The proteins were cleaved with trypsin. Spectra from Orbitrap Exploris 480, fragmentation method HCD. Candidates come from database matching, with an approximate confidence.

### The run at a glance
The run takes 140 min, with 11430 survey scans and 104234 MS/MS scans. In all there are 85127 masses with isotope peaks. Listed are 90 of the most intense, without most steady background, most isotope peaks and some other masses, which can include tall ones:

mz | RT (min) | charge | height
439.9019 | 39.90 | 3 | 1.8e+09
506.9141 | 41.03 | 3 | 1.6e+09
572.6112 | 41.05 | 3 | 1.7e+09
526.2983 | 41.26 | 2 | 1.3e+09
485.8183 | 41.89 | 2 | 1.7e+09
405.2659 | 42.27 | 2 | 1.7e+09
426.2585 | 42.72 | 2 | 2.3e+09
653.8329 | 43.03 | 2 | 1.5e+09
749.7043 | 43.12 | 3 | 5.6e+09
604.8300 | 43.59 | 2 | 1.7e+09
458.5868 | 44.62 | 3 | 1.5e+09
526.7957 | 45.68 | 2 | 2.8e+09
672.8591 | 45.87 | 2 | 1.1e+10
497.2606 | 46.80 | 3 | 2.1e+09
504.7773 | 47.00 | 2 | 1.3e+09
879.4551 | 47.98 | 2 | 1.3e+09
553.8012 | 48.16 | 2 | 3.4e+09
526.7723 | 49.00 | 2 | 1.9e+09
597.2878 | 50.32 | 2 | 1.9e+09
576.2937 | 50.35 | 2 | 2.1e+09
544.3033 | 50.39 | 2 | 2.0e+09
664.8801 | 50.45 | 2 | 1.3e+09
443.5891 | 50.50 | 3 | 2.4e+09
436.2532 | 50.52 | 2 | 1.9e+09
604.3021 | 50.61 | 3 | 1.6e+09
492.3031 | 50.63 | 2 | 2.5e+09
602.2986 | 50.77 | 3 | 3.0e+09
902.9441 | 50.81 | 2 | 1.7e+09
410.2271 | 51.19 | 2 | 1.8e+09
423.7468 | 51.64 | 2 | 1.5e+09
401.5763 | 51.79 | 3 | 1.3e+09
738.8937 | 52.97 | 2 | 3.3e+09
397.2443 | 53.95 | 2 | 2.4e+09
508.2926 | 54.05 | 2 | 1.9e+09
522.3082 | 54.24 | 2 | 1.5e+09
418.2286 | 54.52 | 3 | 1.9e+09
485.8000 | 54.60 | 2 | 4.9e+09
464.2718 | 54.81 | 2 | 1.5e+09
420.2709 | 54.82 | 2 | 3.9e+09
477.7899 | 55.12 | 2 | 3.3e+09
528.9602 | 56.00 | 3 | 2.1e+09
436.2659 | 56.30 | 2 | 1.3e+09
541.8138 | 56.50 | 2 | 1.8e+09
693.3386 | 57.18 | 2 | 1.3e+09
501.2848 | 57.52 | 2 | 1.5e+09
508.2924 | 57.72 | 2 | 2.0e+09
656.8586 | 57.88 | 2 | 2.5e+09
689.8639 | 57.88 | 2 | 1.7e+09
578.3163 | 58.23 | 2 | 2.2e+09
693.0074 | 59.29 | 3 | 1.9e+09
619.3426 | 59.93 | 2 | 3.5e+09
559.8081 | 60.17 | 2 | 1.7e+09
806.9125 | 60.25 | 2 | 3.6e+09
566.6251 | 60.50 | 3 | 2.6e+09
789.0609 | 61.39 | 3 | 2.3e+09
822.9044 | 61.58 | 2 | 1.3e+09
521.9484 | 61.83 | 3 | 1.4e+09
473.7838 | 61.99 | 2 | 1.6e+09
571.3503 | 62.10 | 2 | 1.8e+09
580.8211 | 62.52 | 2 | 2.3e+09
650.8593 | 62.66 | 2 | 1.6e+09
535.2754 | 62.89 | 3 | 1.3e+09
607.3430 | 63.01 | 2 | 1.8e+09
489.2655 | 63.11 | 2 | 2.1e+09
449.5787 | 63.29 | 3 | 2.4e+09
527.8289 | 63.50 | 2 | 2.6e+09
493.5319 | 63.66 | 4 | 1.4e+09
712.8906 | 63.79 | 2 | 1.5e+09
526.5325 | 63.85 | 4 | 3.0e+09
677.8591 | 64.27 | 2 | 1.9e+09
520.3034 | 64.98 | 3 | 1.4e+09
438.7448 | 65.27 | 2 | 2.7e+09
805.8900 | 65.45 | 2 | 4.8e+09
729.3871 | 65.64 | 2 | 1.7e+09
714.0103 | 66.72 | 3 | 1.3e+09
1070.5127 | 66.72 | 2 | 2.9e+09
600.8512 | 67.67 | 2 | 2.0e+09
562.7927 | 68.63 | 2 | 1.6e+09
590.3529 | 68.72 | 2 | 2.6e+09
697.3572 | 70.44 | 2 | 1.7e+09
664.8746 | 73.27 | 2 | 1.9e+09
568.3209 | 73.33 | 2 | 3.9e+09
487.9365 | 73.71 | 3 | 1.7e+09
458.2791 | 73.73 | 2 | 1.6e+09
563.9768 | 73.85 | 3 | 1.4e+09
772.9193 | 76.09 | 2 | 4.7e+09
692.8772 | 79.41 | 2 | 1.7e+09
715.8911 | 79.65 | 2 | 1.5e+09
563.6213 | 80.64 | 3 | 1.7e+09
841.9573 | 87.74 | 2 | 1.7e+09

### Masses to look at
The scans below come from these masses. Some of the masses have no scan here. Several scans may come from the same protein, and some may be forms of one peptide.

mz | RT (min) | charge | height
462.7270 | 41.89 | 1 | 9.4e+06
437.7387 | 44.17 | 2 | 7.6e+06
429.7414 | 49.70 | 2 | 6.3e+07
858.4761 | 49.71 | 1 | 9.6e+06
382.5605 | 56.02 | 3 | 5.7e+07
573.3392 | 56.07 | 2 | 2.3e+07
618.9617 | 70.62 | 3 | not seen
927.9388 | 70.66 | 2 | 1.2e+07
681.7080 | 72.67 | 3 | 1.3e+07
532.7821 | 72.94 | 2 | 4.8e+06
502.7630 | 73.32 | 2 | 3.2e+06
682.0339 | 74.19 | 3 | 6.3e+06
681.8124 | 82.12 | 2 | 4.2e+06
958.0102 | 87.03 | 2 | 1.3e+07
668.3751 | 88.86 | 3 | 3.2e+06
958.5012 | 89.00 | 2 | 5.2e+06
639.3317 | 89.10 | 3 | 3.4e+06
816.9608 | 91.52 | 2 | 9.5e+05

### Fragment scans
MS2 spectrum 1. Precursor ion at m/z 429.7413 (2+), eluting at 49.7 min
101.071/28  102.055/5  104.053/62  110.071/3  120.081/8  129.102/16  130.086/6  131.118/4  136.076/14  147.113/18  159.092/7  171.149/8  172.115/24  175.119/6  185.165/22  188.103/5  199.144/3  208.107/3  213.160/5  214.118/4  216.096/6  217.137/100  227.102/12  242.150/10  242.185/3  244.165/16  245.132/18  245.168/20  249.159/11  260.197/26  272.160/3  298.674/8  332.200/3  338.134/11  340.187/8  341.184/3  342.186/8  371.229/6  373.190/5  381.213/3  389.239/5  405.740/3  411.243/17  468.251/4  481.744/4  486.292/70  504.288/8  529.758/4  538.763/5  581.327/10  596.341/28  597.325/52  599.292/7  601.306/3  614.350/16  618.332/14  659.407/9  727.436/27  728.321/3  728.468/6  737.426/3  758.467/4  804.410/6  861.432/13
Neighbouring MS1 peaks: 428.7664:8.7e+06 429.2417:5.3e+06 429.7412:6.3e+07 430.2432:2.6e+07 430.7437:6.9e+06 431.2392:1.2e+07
Interpreted peaks:
  147.113 y1
  260.197 y2
  389.239 y3
  486.292 y4
  614.350 y5
  727.436 y6
  245.132 b2
  373.190 b3
  129.102 y1-H2O
  130.086 y1-NH3
  242.185 y2-H2O
  371.229 y3-H2O
  596.341 y5-H2O
  597.325 y5-NH3
  298.674 y5-H2O^2
  217.137 a2
  227.102 int. PE
  242.150 int. LQ
  340.187 int. PEL
  101.071 imm. Q
  102.055 imm. E
  104.053 imm. M
Call: MLQPELK (very strong)
From: Aminopeptidase P family protein (DWX27_17520, A0AAQ0LL58, Bacteroides intestinalis)

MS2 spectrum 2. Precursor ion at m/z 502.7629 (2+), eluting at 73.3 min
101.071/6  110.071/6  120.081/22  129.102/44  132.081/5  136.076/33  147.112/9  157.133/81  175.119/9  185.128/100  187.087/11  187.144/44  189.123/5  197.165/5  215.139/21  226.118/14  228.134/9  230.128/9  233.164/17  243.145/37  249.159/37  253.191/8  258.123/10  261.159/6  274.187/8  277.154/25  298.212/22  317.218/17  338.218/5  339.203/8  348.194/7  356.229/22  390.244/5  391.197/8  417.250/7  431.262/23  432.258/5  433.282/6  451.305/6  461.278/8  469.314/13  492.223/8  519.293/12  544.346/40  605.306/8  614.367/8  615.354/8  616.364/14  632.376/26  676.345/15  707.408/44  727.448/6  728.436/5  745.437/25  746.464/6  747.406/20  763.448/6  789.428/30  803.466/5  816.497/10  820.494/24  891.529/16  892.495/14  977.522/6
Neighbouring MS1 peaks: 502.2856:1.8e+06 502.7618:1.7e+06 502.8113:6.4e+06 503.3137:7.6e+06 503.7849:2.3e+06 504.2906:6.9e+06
Interpreted peaks:
  175.119 y1
  492.223 y4
  605.306 y5
  676.345 y6
  228.134 b2
  101.071 a1
Call: QVTAIGEMR (moderate)
From: S9 family peptidase (PN599_10750, A0AB35JEJ0, Parabacteroides distasonis), if the peptide is right
Probable co-eluting peptide: LALYINKLG (2+), giving b2 185.128, y2 189.123, b3 298.212, y3 317.218, y4 431.262, b4 461.278, y5 544.346, y6 707.408, b7 816.497, y7 820.494, y8 891.529

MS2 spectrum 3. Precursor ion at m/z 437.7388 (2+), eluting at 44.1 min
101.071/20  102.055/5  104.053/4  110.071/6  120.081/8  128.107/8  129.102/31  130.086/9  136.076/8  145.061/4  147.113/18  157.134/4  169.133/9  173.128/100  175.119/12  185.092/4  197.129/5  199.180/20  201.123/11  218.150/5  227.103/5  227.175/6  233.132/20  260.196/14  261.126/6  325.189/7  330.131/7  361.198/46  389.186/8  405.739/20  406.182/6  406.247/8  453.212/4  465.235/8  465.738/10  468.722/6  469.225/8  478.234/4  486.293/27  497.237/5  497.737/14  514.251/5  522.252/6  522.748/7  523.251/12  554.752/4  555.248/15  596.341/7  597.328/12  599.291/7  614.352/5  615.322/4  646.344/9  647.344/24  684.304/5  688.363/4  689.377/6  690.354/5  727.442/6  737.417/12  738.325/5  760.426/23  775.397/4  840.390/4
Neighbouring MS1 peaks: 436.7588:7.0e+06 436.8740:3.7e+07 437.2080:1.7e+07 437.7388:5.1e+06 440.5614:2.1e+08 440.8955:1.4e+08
Compared with scan 1, this peptide measures about 16.00 Da heavier. Recurring here: that scan's y1, y2, y4, y5 and y6. Shifted by that mass: scan 1's b2 to 261.126, b3 to 389.186.
Interpreted peaks:
  147.113 y1
  260.196 y2
  486.293 y4
  614.352 y5
  727.442 y6
  261.126 b2
  389.186 b3
  129.102 y1-H2O
  130.086 y1-NH3
  596.341 y5-H2O
  597.328 y5-NH3
  197.129 b2-CH4SO
  325.189 b3-CH4SO
  233.132 a2
  405.739 parent-CH4SO^2
  101.071 imm. Q
  102.055 imm. E
  104.053 imm. M
Call: M[+15.9949]LQPELK (very strong)
From: Aminopeptidase P family protein (DWX27_17520, A0AAQ0LL58, Bacteroides intestinalis)

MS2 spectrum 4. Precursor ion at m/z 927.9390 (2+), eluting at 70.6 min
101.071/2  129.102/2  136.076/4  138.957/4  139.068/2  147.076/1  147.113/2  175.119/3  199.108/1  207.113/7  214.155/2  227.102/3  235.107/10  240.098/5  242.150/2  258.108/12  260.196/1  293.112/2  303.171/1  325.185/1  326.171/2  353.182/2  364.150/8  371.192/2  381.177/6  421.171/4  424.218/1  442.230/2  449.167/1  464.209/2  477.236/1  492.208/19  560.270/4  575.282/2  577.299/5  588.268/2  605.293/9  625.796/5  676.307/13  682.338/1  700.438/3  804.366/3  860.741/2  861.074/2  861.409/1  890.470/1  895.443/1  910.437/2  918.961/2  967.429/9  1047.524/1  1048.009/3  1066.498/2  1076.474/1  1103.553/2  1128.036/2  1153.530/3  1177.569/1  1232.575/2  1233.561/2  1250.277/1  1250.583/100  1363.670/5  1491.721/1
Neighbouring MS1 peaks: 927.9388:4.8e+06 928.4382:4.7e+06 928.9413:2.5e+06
Interpreted peaks:
  175.119 y1
  676.307 y6
  804.366 y7
  967.429 y8
  1066.498 y9
  1153.530 y10
  1250.583 y11
  625.796 y11^2
  1363.670 y12
  682.338 y12^2
  1491.721 y13
  235.107 b2
  364.150 b3
  492.208 b4
  605.293 b5
  1232.575 y11-H2O
  1233.561 y11-NH3
  588.268 b5-NH3
  207.113 a2
  577.299 a5
  214.155 int. QI-CO
  240.098 int. EQ-H2O
  242.150 int. QI
  258.108 int. EQ
  293.112 int. YE
  353.182 int. EQI-H2O
  371.192 int. EQI
  421.171 int. YEQ
  575.282 int. PSVYQ
  101.071 imm. Q
  136.076 imm. Y
Call: AYEQIPSVYQPGMTDR (very strong)
From: Aminopeptidase P family protein (DWX27_17520, A0AAQ0LL58, Bacteroides intestinalis)

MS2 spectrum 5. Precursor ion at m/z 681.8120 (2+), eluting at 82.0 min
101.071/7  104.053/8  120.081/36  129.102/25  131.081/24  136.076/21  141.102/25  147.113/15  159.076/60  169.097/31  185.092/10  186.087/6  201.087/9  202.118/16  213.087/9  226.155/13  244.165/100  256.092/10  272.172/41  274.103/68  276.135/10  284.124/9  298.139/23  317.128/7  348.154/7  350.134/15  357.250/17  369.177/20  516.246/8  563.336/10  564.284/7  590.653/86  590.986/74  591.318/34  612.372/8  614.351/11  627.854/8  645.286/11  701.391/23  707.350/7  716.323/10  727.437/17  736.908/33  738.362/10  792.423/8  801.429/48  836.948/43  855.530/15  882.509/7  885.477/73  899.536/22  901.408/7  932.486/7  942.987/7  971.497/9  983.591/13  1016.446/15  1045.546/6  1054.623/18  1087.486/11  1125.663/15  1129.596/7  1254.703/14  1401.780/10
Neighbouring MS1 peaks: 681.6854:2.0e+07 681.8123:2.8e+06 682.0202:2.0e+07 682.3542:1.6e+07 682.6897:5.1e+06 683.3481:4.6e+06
Interpreted peaks:
  147.113 y1
  738.362 y7
  901.408 y8
  1016.446 y9
  1087.486 y10
  276.135 b3
  129.102 y1-H2O
  101.071 a2
  104.053 imm. M
  120.081 imm. F
  136.076 imm. Y
Call: AGFADYFMGAGQK (strong)
From: Aminopeptidase P family protein (DWX27_17520, A0AAQ0LL58, Bacteroides intestinalis)
Probable co-eluting peptide: TGDPAEAFEAAQKLQELPK (3+), giving b2 159.076, y2 244.165, b3 274.103, y3 357.250, y5 614.351, y6 727.437, y7 855.530, y8 983.591, y9 1054.623, y10 1125.663, y11 1254.703, y12 1401.780

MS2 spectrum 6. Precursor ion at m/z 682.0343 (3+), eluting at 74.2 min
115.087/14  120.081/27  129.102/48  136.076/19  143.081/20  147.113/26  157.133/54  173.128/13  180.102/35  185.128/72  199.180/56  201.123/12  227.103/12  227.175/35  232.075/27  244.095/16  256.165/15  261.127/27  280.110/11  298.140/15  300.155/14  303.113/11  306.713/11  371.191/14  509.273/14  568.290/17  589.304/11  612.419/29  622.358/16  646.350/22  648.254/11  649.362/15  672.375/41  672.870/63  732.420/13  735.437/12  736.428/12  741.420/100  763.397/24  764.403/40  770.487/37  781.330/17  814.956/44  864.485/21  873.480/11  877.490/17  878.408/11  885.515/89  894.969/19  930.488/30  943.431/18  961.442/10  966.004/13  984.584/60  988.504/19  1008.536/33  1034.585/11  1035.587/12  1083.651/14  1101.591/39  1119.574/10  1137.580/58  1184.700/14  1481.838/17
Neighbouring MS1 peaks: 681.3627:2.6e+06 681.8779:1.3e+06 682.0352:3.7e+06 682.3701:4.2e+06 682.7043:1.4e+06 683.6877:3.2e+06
Interpreted peaks:
  147.113 y1
  612.419 y5
  306.713 y5^2
  770.487 y7
  885.515 y8
  984.584 y9
  1083.651 y10
  1184.700 y11
  1481.838 y14
  741.420 y14^2
  814.956 y15^2
  894.969 y16^2
  930.488 y17^2
  966.004 y18^2
  185.128 b2
  256.165 b3
  961.442 b9
  129.102 y1-H2O
  732.420 y14-H2O^2
  943.431 b9-H2O
  157.133 a2
  115.087 int. AA-CO
  143.081 int. AA
  173.128 int. TV-CO
  201.123 int. TV
  227.103 int. PE
  232.075 int. AC[+57.0215]
  298.140 int. PEA
  303.113 int. AAC[+57.0215]
  371.191 int. VVN[+0.9840]G
  120.081 imm. F
Call: LAAC[+57.0215]FPEATVVN[+0.9840]GTPVIRK (very strong)
From: Aminopeptidase P family protein (DWX27_17520, A0AAQ0LL58, Bacteroides intestinalis)

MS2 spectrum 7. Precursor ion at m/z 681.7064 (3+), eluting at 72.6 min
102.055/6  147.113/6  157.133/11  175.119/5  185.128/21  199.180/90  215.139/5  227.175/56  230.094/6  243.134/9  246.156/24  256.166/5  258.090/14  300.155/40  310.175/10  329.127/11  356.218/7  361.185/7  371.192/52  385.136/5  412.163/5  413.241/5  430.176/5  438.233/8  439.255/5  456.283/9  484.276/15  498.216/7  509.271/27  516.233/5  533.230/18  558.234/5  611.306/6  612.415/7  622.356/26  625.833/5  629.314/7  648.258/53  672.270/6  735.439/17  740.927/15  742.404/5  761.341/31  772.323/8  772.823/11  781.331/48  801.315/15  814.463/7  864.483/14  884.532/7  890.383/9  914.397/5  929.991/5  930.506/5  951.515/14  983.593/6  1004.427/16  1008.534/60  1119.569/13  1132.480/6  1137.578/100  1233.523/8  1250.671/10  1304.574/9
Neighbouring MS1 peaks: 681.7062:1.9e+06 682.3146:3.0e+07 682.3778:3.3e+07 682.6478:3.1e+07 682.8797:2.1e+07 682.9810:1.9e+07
Against scan 6, the neutral mass is about 0.98 Da lighter. The peaks in common include scan 6's b2, b3, y1 and y5. Shifted by that mass, divided by the ion's charge: that scan's y8 to 884.532, y9 to 983.593, y14^2 to 740.927, y15^2 to 814.463, y17^2 to 929.991.
Interpreted peaks:
  147.113 y1
  612.415 y5
  884.532 y8
  983.593 y9
  740.927 y14^2
  814.463 y15^2
  929.991 y17^2
  185.128 b2
  256.166 b3
  157.133 a2
  102.055 imm. E
Call: LAAC[+57.0215]FPEATVVNGTPVIRK (strong)
From: Aminopeptidase P family protein (DWX27_17520, A0AAQ0LL58, Bacteroides intestinalis)
Probable co-eluting peptide: LLEGSEIIAQYK (2+), giving b2 227.175, y2 310.175, b3 356.218, b4 413.241, y3 438.233, y4 509.271, y5 622.356, b6 629.314, y6 735.439, y7 864.483, y8 951.515, y9 1008.534, y10 1137.578

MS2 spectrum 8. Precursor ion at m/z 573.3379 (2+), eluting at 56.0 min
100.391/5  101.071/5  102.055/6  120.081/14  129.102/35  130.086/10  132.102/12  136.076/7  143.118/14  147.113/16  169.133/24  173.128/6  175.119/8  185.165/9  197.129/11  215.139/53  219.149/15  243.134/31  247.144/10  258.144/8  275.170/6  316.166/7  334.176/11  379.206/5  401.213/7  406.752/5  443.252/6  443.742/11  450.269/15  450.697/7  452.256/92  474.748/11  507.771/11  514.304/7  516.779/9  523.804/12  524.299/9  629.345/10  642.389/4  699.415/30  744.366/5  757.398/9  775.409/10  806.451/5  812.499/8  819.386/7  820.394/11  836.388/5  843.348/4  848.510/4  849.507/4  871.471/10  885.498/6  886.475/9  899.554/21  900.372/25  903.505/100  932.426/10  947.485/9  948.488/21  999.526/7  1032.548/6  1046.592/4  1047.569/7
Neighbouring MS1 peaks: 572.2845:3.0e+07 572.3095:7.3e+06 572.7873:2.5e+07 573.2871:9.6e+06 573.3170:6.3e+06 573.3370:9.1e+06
Interpreted peaks:
  175.119 y1
  401.213 y3
  514.304 y4
  642.389 y5
  699.415 y6
  812.499 y7
  406.752 y7^2
  450.269 y8^2
  1046.592 y9
  523.804 y9^2
  247.144 b2
  334.176 b3
  316.166 b3-H2O
  219.149 a2
  102.055 imm. E
  120.081 imm. F
Call: VFSIGKLPER (very strong)
From: Aminopeptidase P family protein (DWX27_17520, A0AAQ0LL58, Bacteroides intestinalis)

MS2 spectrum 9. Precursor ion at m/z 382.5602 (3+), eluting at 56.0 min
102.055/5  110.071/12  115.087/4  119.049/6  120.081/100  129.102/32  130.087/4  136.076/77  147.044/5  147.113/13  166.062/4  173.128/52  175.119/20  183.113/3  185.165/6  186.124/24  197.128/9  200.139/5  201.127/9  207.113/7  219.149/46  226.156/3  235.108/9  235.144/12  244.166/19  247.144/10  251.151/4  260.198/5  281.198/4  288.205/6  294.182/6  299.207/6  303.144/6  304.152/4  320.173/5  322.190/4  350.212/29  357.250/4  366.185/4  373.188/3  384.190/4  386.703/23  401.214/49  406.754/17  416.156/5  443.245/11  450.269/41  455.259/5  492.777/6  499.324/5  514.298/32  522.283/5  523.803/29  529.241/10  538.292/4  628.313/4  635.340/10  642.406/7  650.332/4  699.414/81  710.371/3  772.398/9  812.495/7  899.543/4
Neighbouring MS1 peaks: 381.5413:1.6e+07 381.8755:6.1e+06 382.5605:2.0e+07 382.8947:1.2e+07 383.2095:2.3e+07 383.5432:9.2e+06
The same neutral mass as scan 8, in a different charge state and at about the same time. Shared peaks include that scan's y1, y3, y4, y6, y7, y7^2, y8^2 and y9^2.
Interpreted peaks:
  175.119 y1
  401.214 y3
  514.298 y4
  699.414 y6
  350.212 y6^2
  812.495 y7
  406.754 y7^2
  450.269 y8^2
  523.803 y9^2
  247.144 b2
  384.190 y3-NH3
  219.149 a2
  186.124 int. GK
  207.113 int. FS-CO
  235.108 int. FS
  299.207 int. IGK
  102.055 imm. E
  120.081 imm. F
Call: VFSIGKLPER (very strong)
From: Aminopeptidase P family protein (DWX27_17520, A0AAQ0LL58, Bacteroides intestinalis)

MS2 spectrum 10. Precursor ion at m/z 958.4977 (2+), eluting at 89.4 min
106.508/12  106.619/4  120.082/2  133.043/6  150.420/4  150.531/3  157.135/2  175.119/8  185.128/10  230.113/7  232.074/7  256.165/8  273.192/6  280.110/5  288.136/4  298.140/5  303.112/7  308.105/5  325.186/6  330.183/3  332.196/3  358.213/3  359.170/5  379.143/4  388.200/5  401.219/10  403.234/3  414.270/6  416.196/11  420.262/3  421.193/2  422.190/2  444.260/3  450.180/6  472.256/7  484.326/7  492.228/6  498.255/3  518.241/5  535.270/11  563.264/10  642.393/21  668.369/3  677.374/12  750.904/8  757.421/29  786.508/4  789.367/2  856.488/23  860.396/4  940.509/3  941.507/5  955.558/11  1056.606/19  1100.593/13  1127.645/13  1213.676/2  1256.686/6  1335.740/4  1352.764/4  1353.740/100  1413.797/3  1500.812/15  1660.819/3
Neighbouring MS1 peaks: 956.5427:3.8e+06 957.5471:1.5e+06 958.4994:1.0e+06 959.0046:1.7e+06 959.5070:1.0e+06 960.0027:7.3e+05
Relative to scan 6, this peptide measures about 128.10 Da lighter. The peaks in common include that scan's b2 and b3. Moved by the same mass: scan 6's y5 to 484.326 (y4 here), y7 to 642.393 (y6 here), y8 to 757.421 (y7 here), y9 to 856.488 (y8 here), y10 to 955.558 (y9 here).
Interpreted peaks:
  175.119 y1
  484.326 y4
  642.393 y6
  757.421 y7
  856.488 y8
  955.558 y9
  1056.606 y10
  1127.645 y11
  1256.686 y12
  1353.740 y13
  677.374 y13^2
  1500.812 y14
  750.904 y14^2
  185.128 b2
  256.165 b3
  416.196 b4
  563.264 b5
  789.367 b7
  860.396 b8
  668.369 y13-H2O^2
  157.135 a2
  388.200 a4
  535.270 a5
  232.074 int. AC[+57.0215]
  280.110 int. C[+57.0215]F-CO
  298.140 int. PEA
  303.112 int. AAC[+57.0215]
  308.105 int. C[+57.0215]F
  379.143 int. AC[+57.0215]F
  450.180 int. AAC[+57.0215]F
  498.255 int. PEATV
  120.082 imm. F
  133.043 imm. C(cam)
Call: LAAC[+57.0215]FPEATVVN[+0.9840]GTPVIR (very strong)
From: Aminopeptidase P family protein (DWX27_17520, A0AAQ0LL58, Bacteroides intestinalis)

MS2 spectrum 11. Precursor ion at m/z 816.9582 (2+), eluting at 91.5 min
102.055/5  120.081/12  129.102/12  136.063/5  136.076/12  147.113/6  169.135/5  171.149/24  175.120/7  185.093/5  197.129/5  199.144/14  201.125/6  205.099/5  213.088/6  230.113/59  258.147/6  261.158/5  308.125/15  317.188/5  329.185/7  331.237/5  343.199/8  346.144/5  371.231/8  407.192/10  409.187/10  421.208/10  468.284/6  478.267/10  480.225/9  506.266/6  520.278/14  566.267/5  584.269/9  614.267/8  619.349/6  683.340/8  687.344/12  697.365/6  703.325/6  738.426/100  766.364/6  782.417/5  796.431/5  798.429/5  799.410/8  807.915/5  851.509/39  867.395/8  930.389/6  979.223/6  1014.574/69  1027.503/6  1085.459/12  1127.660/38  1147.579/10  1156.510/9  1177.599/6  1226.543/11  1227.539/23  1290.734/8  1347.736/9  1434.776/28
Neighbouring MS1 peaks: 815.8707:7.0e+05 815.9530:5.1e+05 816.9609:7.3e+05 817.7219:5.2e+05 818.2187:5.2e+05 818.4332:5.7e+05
Interpreted peaks:
  175.120 y1
  738.426 y7
  851.509 y8
  1014.574 y9
  1127.660 y10
  1347.736 y12
  1434.776 y13
  199.144 b2
  343.199 b4
  506.266 b5
  619.349 b6
  782.417 b7
  1290.734 b12
  171.149 a2
  478.267 a5
  308.125 int. SGY
  407.192 int. VSGY
  421.208 int. SGYL
  136.076 imm. Y
Call: VVSGYLYLPLNAPAR (very strong)
From: Aminopeptidase P family protein (DWX27_17520, A0AAQ0LL58, Bacteroides intestinalis)

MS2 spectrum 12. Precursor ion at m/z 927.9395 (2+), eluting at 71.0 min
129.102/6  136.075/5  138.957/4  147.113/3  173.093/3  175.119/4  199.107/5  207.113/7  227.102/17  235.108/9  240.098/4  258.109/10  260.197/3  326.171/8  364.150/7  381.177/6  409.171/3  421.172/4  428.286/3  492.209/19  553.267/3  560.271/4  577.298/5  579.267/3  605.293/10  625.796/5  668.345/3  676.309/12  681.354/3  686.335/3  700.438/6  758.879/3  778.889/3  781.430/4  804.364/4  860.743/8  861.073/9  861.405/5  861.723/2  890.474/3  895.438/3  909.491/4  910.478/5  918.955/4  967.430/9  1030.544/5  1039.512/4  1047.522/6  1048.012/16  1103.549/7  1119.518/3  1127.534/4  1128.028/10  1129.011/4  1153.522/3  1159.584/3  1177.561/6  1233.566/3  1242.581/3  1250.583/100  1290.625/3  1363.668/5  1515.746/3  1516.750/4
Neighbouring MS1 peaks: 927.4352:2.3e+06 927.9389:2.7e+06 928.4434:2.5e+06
Same precursor as scan 4 and at about the same time. Shared peaks include that scan's y1, y6, y7, y8, y10, y11, y11^2 and y12.
Interpreted peaks:
  175.119 y1
  676.309 y6
  804.364 y7
  967.430 y8
  1153.522 y10
  1250.583 y11
  625.796 y11^2
  1363.668 y12
  235.108 b2
  364.150 b3
  492.209 b4
  605.293 b5
  1233.566 y11-NH3
  207.113 a2
  577.298 a5
  240.098 int. EQ-H2O
  258.109 int. EQ
  421.172 int. YEQ
  136.075 imm. Y
Call: AYEQIPSVYQPGMTDR (very strong)
From: Aminopeptidase P family protein (DWX27_17520, A0AAQ0LL58, Bacteroides intestinalis)

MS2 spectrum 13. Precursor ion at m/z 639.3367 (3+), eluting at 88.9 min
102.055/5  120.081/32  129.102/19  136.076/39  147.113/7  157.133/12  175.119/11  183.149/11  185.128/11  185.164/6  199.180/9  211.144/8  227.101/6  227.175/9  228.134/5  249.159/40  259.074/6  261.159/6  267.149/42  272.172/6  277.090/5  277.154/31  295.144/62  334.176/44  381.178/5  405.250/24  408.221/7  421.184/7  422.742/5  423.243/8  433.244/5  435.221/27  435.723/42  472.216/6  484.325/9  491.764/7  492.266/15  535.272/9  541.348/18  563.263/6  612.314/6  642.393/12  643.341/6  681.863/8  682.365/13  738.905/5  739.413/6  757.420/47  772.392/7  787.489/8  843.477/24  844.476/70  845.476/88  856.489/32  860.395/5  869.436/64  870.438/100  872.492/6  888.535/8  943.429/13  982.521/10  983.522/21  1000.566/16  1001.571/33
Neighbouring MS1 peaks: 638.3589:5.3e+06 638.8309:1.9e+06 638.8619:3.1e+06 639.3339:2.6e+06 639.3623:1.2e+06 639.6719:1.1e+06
The same neutral mass as scan 10, in a different charge state and at about the same time. The peaks in common include that scan's b2, b5, b8, y1, y4, y6, y7 and y8.
Interpreted peaks:
  175.119 y1
  484.325 y4
  642.393 y6
  757.420 y7
  856.489 y8
  185.128 b2
  563.263 b5
  860.395 b8
  739.413 y7-H2O
  943.429 b9-H2O
  157.133 a2
  535.272 a5
  102.055 imm. E
  120.081 imm. F
Call: LAAC[+57.0215]FPEATVVN[+0.9840]GTPVIR (strong)
From: Aminopeptidase P family protein (DWX27_17520, A0AAQ0LL58, Bacteroides intestinalis)

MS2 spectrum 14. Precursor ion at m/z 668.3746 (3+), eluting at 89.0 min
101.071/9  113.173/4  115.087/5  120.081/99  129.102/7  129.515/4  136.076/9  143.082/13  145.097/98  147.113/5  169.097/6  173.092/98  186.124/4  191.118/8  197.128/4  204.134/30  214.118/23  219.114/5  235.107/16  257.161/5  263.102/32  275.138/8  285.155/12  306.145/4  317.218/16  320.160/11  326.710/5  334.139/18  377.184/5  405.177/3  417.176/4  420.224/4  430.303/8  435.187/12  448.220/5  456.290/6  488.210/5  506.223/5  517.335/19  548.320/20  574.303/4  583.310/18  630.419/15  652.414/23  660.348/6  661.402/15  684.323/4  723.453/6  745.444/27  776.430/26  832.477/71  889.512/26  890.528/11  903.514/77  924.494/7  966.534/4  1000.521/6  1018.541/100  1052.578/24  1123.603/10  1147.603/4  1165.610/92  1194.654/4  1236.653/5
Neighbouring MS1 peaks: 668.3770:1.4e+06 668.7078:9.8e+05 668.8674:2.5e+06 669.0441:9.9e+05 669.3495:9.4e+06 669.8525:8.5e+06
Interpreted peaks:
  456.290 y4
  652.414 y6
  326.710 y6^2
  723.453 y7
  966.534 y9
  924.494 b9
  120.081 imm. F
Call: FIGHGIGLEINEAPVLAPR (strong)
From: Aminopeptidase P family protein (DWX27_17520, A0AAQ0LL58, Bacteroides intestinalis)
Probable co-eluting peptide: TAFDASDISLLGK (2+), giving y1 147.113, b2 173.092, y2 204.134, y3 317.218, b3 320.160, y4 430.303, b4 435.187, b5 506.223, y5 517.335, y6 630.419, y7 745.444, y8 832.477, y9 903.514, y10 1018.541, y11 1165.610, y12 1236.653

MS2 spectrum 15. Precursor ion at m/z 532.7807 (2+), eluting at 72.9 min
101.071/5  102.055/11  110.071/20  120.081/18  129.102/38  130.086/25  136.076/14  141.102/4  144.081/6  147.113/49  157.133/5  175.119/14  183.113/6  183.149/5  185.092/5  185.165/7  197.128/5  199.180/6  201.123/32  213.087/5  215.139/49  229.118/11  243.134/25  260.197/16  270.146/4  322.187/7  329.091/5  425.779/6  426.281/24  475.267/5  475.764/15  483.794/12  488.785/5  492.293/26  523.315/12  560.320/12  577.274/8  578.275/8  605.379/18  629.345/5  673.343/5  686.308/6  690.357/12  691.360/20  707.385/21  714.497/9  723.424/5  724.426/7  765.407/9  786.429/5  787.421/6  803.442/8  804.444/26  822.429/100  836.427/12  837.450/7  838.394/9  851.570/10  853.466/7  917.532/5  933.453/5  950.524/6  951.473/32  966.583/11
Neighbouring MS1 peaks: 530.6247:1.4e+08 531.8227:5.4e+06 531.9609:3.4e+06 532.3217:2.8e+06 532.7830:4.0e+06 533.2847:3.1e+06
Interpreted peaks:
  175.119 y1
  322.187 y2
  492.293 y4
  605.379 y5
  765.407 y6
  822.429 y7
  951.473 y8
  243.134 b2
  475.267 y4-NH3
  933.453 y8-H2O
  215.139 a2
  102.055 imm. E
  120.081 imm. F
Call: LEGC[+57.0215]LGIFR (very strong)
From: Aminopeptidase P family protein (DWX27_17520, A0AAQ0LL58, Bacteroides intestinalis)

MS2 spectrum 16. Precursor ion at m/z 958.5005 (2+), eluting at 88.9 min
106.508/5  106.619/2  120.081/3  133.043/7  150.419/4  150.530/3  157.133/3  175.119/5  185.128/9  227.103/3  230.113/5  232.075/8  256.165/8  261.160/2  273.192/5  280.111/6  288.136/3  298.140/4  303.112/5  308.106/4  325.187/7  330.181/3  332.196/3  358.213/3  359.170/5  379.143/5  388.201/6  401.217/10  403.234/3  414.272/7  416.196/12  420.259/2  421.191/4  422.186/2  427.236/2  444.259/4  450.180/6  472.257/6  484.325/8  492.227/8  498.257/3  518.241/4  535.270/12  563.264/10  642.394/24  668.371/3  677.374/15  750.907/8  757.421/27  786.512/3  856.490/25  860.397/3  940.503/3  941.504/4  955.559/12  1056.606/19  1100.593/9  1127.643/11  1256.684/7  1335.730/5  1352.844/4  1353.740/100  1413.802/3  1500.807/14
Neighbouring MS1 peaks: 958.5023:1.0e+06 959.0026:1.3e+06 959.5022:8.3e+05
The same neutral mass as scan 13, in a different charge state and at about the same time. Shared peaks include that scan's b2, b5, b8, y1, y4, y6, y7 and y8.
Interpreted peaks:
  175.119 y1
  484.325 y4
  642.394 y6
  757.421 y7
  856.490 y8
  955.559 y9
  1056.606 y10
  1127.643 y11
  1256.684 y12
  1353.740 y13
  677.374 y13^2
  1500.807 y14
  750.907 y14^2
  185.128 b2
  256.165 b3
  416.196 b4
  563.264 b5
  860.397 b8
  1335.730 y13-H2O
  668.371 y13-H2O^2
  157.133 a2
  388.201 a4
  535.270 a5
  227.103 int. PE
  232.075 int. AC[+57.0215]
  280.111 int. C[+57.0215]F-CO
  298.140 int. PEA
  303.112 int. AAC[+57.0215]
  308.106 int. C[+57.0215]F
  379.143 int. AC[+57.0215]F
  450.180 int. AAC[+57.0215]F
  498.257 int. PEATV
  120.081 imm. F
  133.043 imm. C(cam)
Call: LAAC[+57.0215]FPEATVVN[+0.9840]GTPVIR (very strong)
From: Aminopeptidase P family protein (DWX27_17520, A0AAQ0LL58, Bacteroides intestinalis)

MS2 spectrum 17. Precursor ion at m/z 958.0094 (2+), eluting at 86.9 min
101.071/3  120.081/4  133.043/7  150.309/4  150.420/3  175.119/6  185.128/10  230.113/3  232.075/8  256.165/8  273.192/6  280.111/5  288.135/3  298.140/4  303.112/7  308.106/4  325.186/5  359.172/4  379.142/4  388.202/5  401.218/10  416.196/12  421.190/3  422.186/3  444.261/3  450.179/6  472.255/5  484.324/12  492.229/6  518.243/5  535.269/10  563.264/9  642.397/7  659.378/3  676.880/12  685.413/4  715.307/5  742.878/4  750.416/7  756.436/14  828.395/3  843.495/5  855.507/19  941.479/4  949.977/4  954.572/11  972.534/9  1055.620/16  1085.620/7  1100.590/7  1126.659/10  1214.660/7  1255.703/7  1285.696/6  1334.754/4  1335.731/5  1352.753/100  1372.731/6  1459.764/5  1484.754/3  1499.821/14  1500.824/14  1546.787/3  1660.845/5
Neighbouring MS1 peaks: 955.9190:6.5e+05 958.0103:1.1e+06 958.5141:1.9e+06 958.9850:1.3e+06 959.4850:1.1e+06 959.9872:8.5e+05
Compared with scan 10, this peptide measures about 0.98 Da lighter. The peaks in common include that scan's b2, b3, b4, b5, y1, y4 and y6. Moved by the same mass: that scan's y7 to 756.436, y8 to 855.507, y9 to 954.572, y10 to 1055.620, y11 to 1126.659.
Interpreted peaks:
  175.119 y1
  484.324 y4
  642.397 y6
  756.436 y7
  855.507 y8
  954.572 y9
  1055.620 y10
  1126.659 y11
  1255.703 y12
  1352.753 y13
  676.880 y13^2
  1499.821 y14
  750.416 y14^2
  185.128 b2
  256.165 b3
  416.196 b4
  563.264 b5
  1335.731 y13-NH3
  388.202 a4
  535.269 a5
  232.075 int. AC[+57.0215]
  280.111 int. C[+57.0215]F-CO
  298.140 int. PEA
  303.112 int. AAC[+57.0215]
  308.106 int. C[+57.0215]F
  379.142 int. AC[+57.0215]F
  450.179 int. AAC[+57.0215]F
  120.081 imm. F
  133.043 imm. C(cam)
  1500.824 y14 13C
Call: LAAC[+57.0215]FPEATVVNGTPVIR (very strong)
From: Aminopeptidase P family protein (DWX27_17520, A0AAQ0LL58, Bacteroides intestinalis)
Probable co-eluting peptide: AGQGGSSSAEIEALQAALEK (2+), giving y8 843.495, y9 972.534, y10 1085.620, y11 1214.660, y12 1285.696, y13 1372.731, y14 1459.764, y15 1546.787, y17 1660.845

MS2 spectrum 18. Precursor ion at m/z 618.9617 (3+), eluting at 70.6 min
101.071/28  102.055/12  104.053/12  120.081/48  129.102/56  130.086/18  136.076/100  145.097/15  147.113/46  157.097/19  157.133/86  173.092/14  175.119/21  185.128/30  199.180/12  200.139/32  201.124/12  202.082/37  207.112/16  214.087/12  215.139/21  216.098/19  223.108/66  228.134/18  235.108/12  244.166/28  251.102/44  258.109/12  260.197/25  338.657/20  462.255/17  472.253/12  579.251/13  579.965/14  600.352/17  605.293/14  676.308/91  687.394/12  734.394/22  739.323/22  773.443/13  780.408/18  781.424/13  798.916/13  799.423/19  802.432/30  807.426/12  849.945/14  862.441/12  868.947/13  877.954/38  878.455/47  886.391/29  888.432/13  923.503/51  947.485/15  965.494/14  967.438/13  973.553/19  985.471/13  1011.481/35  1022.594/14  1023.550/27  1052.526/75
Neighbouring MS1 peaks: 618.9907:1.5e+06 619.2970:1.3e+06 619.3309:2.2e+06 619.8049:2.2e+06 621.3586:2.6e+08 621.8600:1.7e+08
The same neutral mass as scan 4, in a different charge state and at about the same time. Recurring here: scan 4's b2, b5, y1, y6 and y8.
Interpreted peaks:
  175.119 y1
  579.251 y5
  676.308 y6
  338.657 y6^2
  967.438 y8
  235.108 b2
  605.293 b5
  207.112 a2
  101.071 imm. Q
  102.055 imm. E
  104.053 imm. M
  136.076 imm. Y
Call: AYEQIPSVYQPGMTDR (strong)
From: Aminopeptidase P family protein (DWX27_17520, A0AAQ0LL58, Bacteroides intestinalis)

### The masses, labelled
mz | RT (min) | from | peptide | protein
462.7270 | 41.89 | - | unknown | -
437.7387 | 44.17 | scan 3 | M[+15.9949]LQPELK | Aminopeptidase P family protein (A0AAQ0LL58)
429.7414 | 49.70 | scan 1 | MLQPELK | Aminopeptidase P family protein (A0AAQ0LL58)
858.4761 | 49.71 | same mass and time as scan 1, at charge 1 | MLQPELK | Aminopeptidase P family protein (A0AAQ0LL58)
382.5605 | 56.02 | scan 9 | VFSIGKLPER | Aminopeptidase P family protein (A0AAQ0LL58)
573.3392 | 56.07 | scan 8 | VFSIGKLPER | Aminopeptidase P family protein (A0AAQ0LL58)
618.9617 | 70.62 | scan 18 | AYEQIPSVYQPGMTDR | Aminopeptidase P family protein (A0AAQ0LL58)
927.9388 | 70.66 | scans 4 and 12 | AYEQIPSVYQPGMTDR | Aminopeptidase P family protein (A0AAQ0LL58)
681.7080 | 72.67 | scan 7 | LAAC[+57.0215]FPEATVVNGTPVIRK | Aminopeptidase P family protein (A0AAQ0LL58)
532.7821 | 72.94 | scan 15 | LEGC[+57.0215]LGIFR | Aminopeptidase P family protein (A0AAQ0LL58)
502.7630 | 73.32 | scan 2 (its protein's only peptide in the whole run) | QVTAIGEMR (uncertain) | S9 family peptidase (A0AB35JEJ0), if the peptide is right (rests on one peptide)
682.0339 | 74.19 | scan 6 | LAAC[+57.0215]FPEATVVN[+0.9840]GTPVIRK | Aminopeptidase P family protein (A0AAQ0LL58)
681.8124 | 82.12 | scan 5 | AGFADYFMGAGQK | Aminopeptidase P family protein (A0AAQ0LL58)
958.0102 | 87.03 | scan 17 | LAAC[+57.0215]FPEATVVNGTPVIR | Aminopeptidase P family protein (A0AAQ0LL58)
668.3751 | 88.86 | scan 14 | FIGHGIGLEINEAPVLAPR | Aminopeptidase P family protein (A0AAQ0LL58)
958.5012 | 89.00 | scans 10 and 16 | LAAC[+57.0215]FPEATVVN[+0.9840]GTPVIR | Aminopeptidase P family protein (A0AAQ0LL58)
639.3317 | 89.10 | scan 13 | LAAC[+57.0215]FPEATVVN[+0.9840]GTPVIR | Aminopeptidase P family protein (A0AAQ0LL58)
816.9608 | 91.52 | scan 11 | VVSGYLYLPLNAPAR | Aminopeptidase P family protein (A0AAQ0LL58)

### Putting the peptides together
- Scans 1, 3, 4, 5, 6, 7, 8, 9, 10, 11, 12, 13, 14, 15, 16, 17 and 18: 9 peptides of Aminopeptidase P family protein (DWX27_17520, A0AAQ0LL58, Bacteroides intestinalis). These scans cover residues 1-7, 40-54, 107-125, 148-163, 175-183, 254-263, 302-314 and 317-335 of its 386 residues.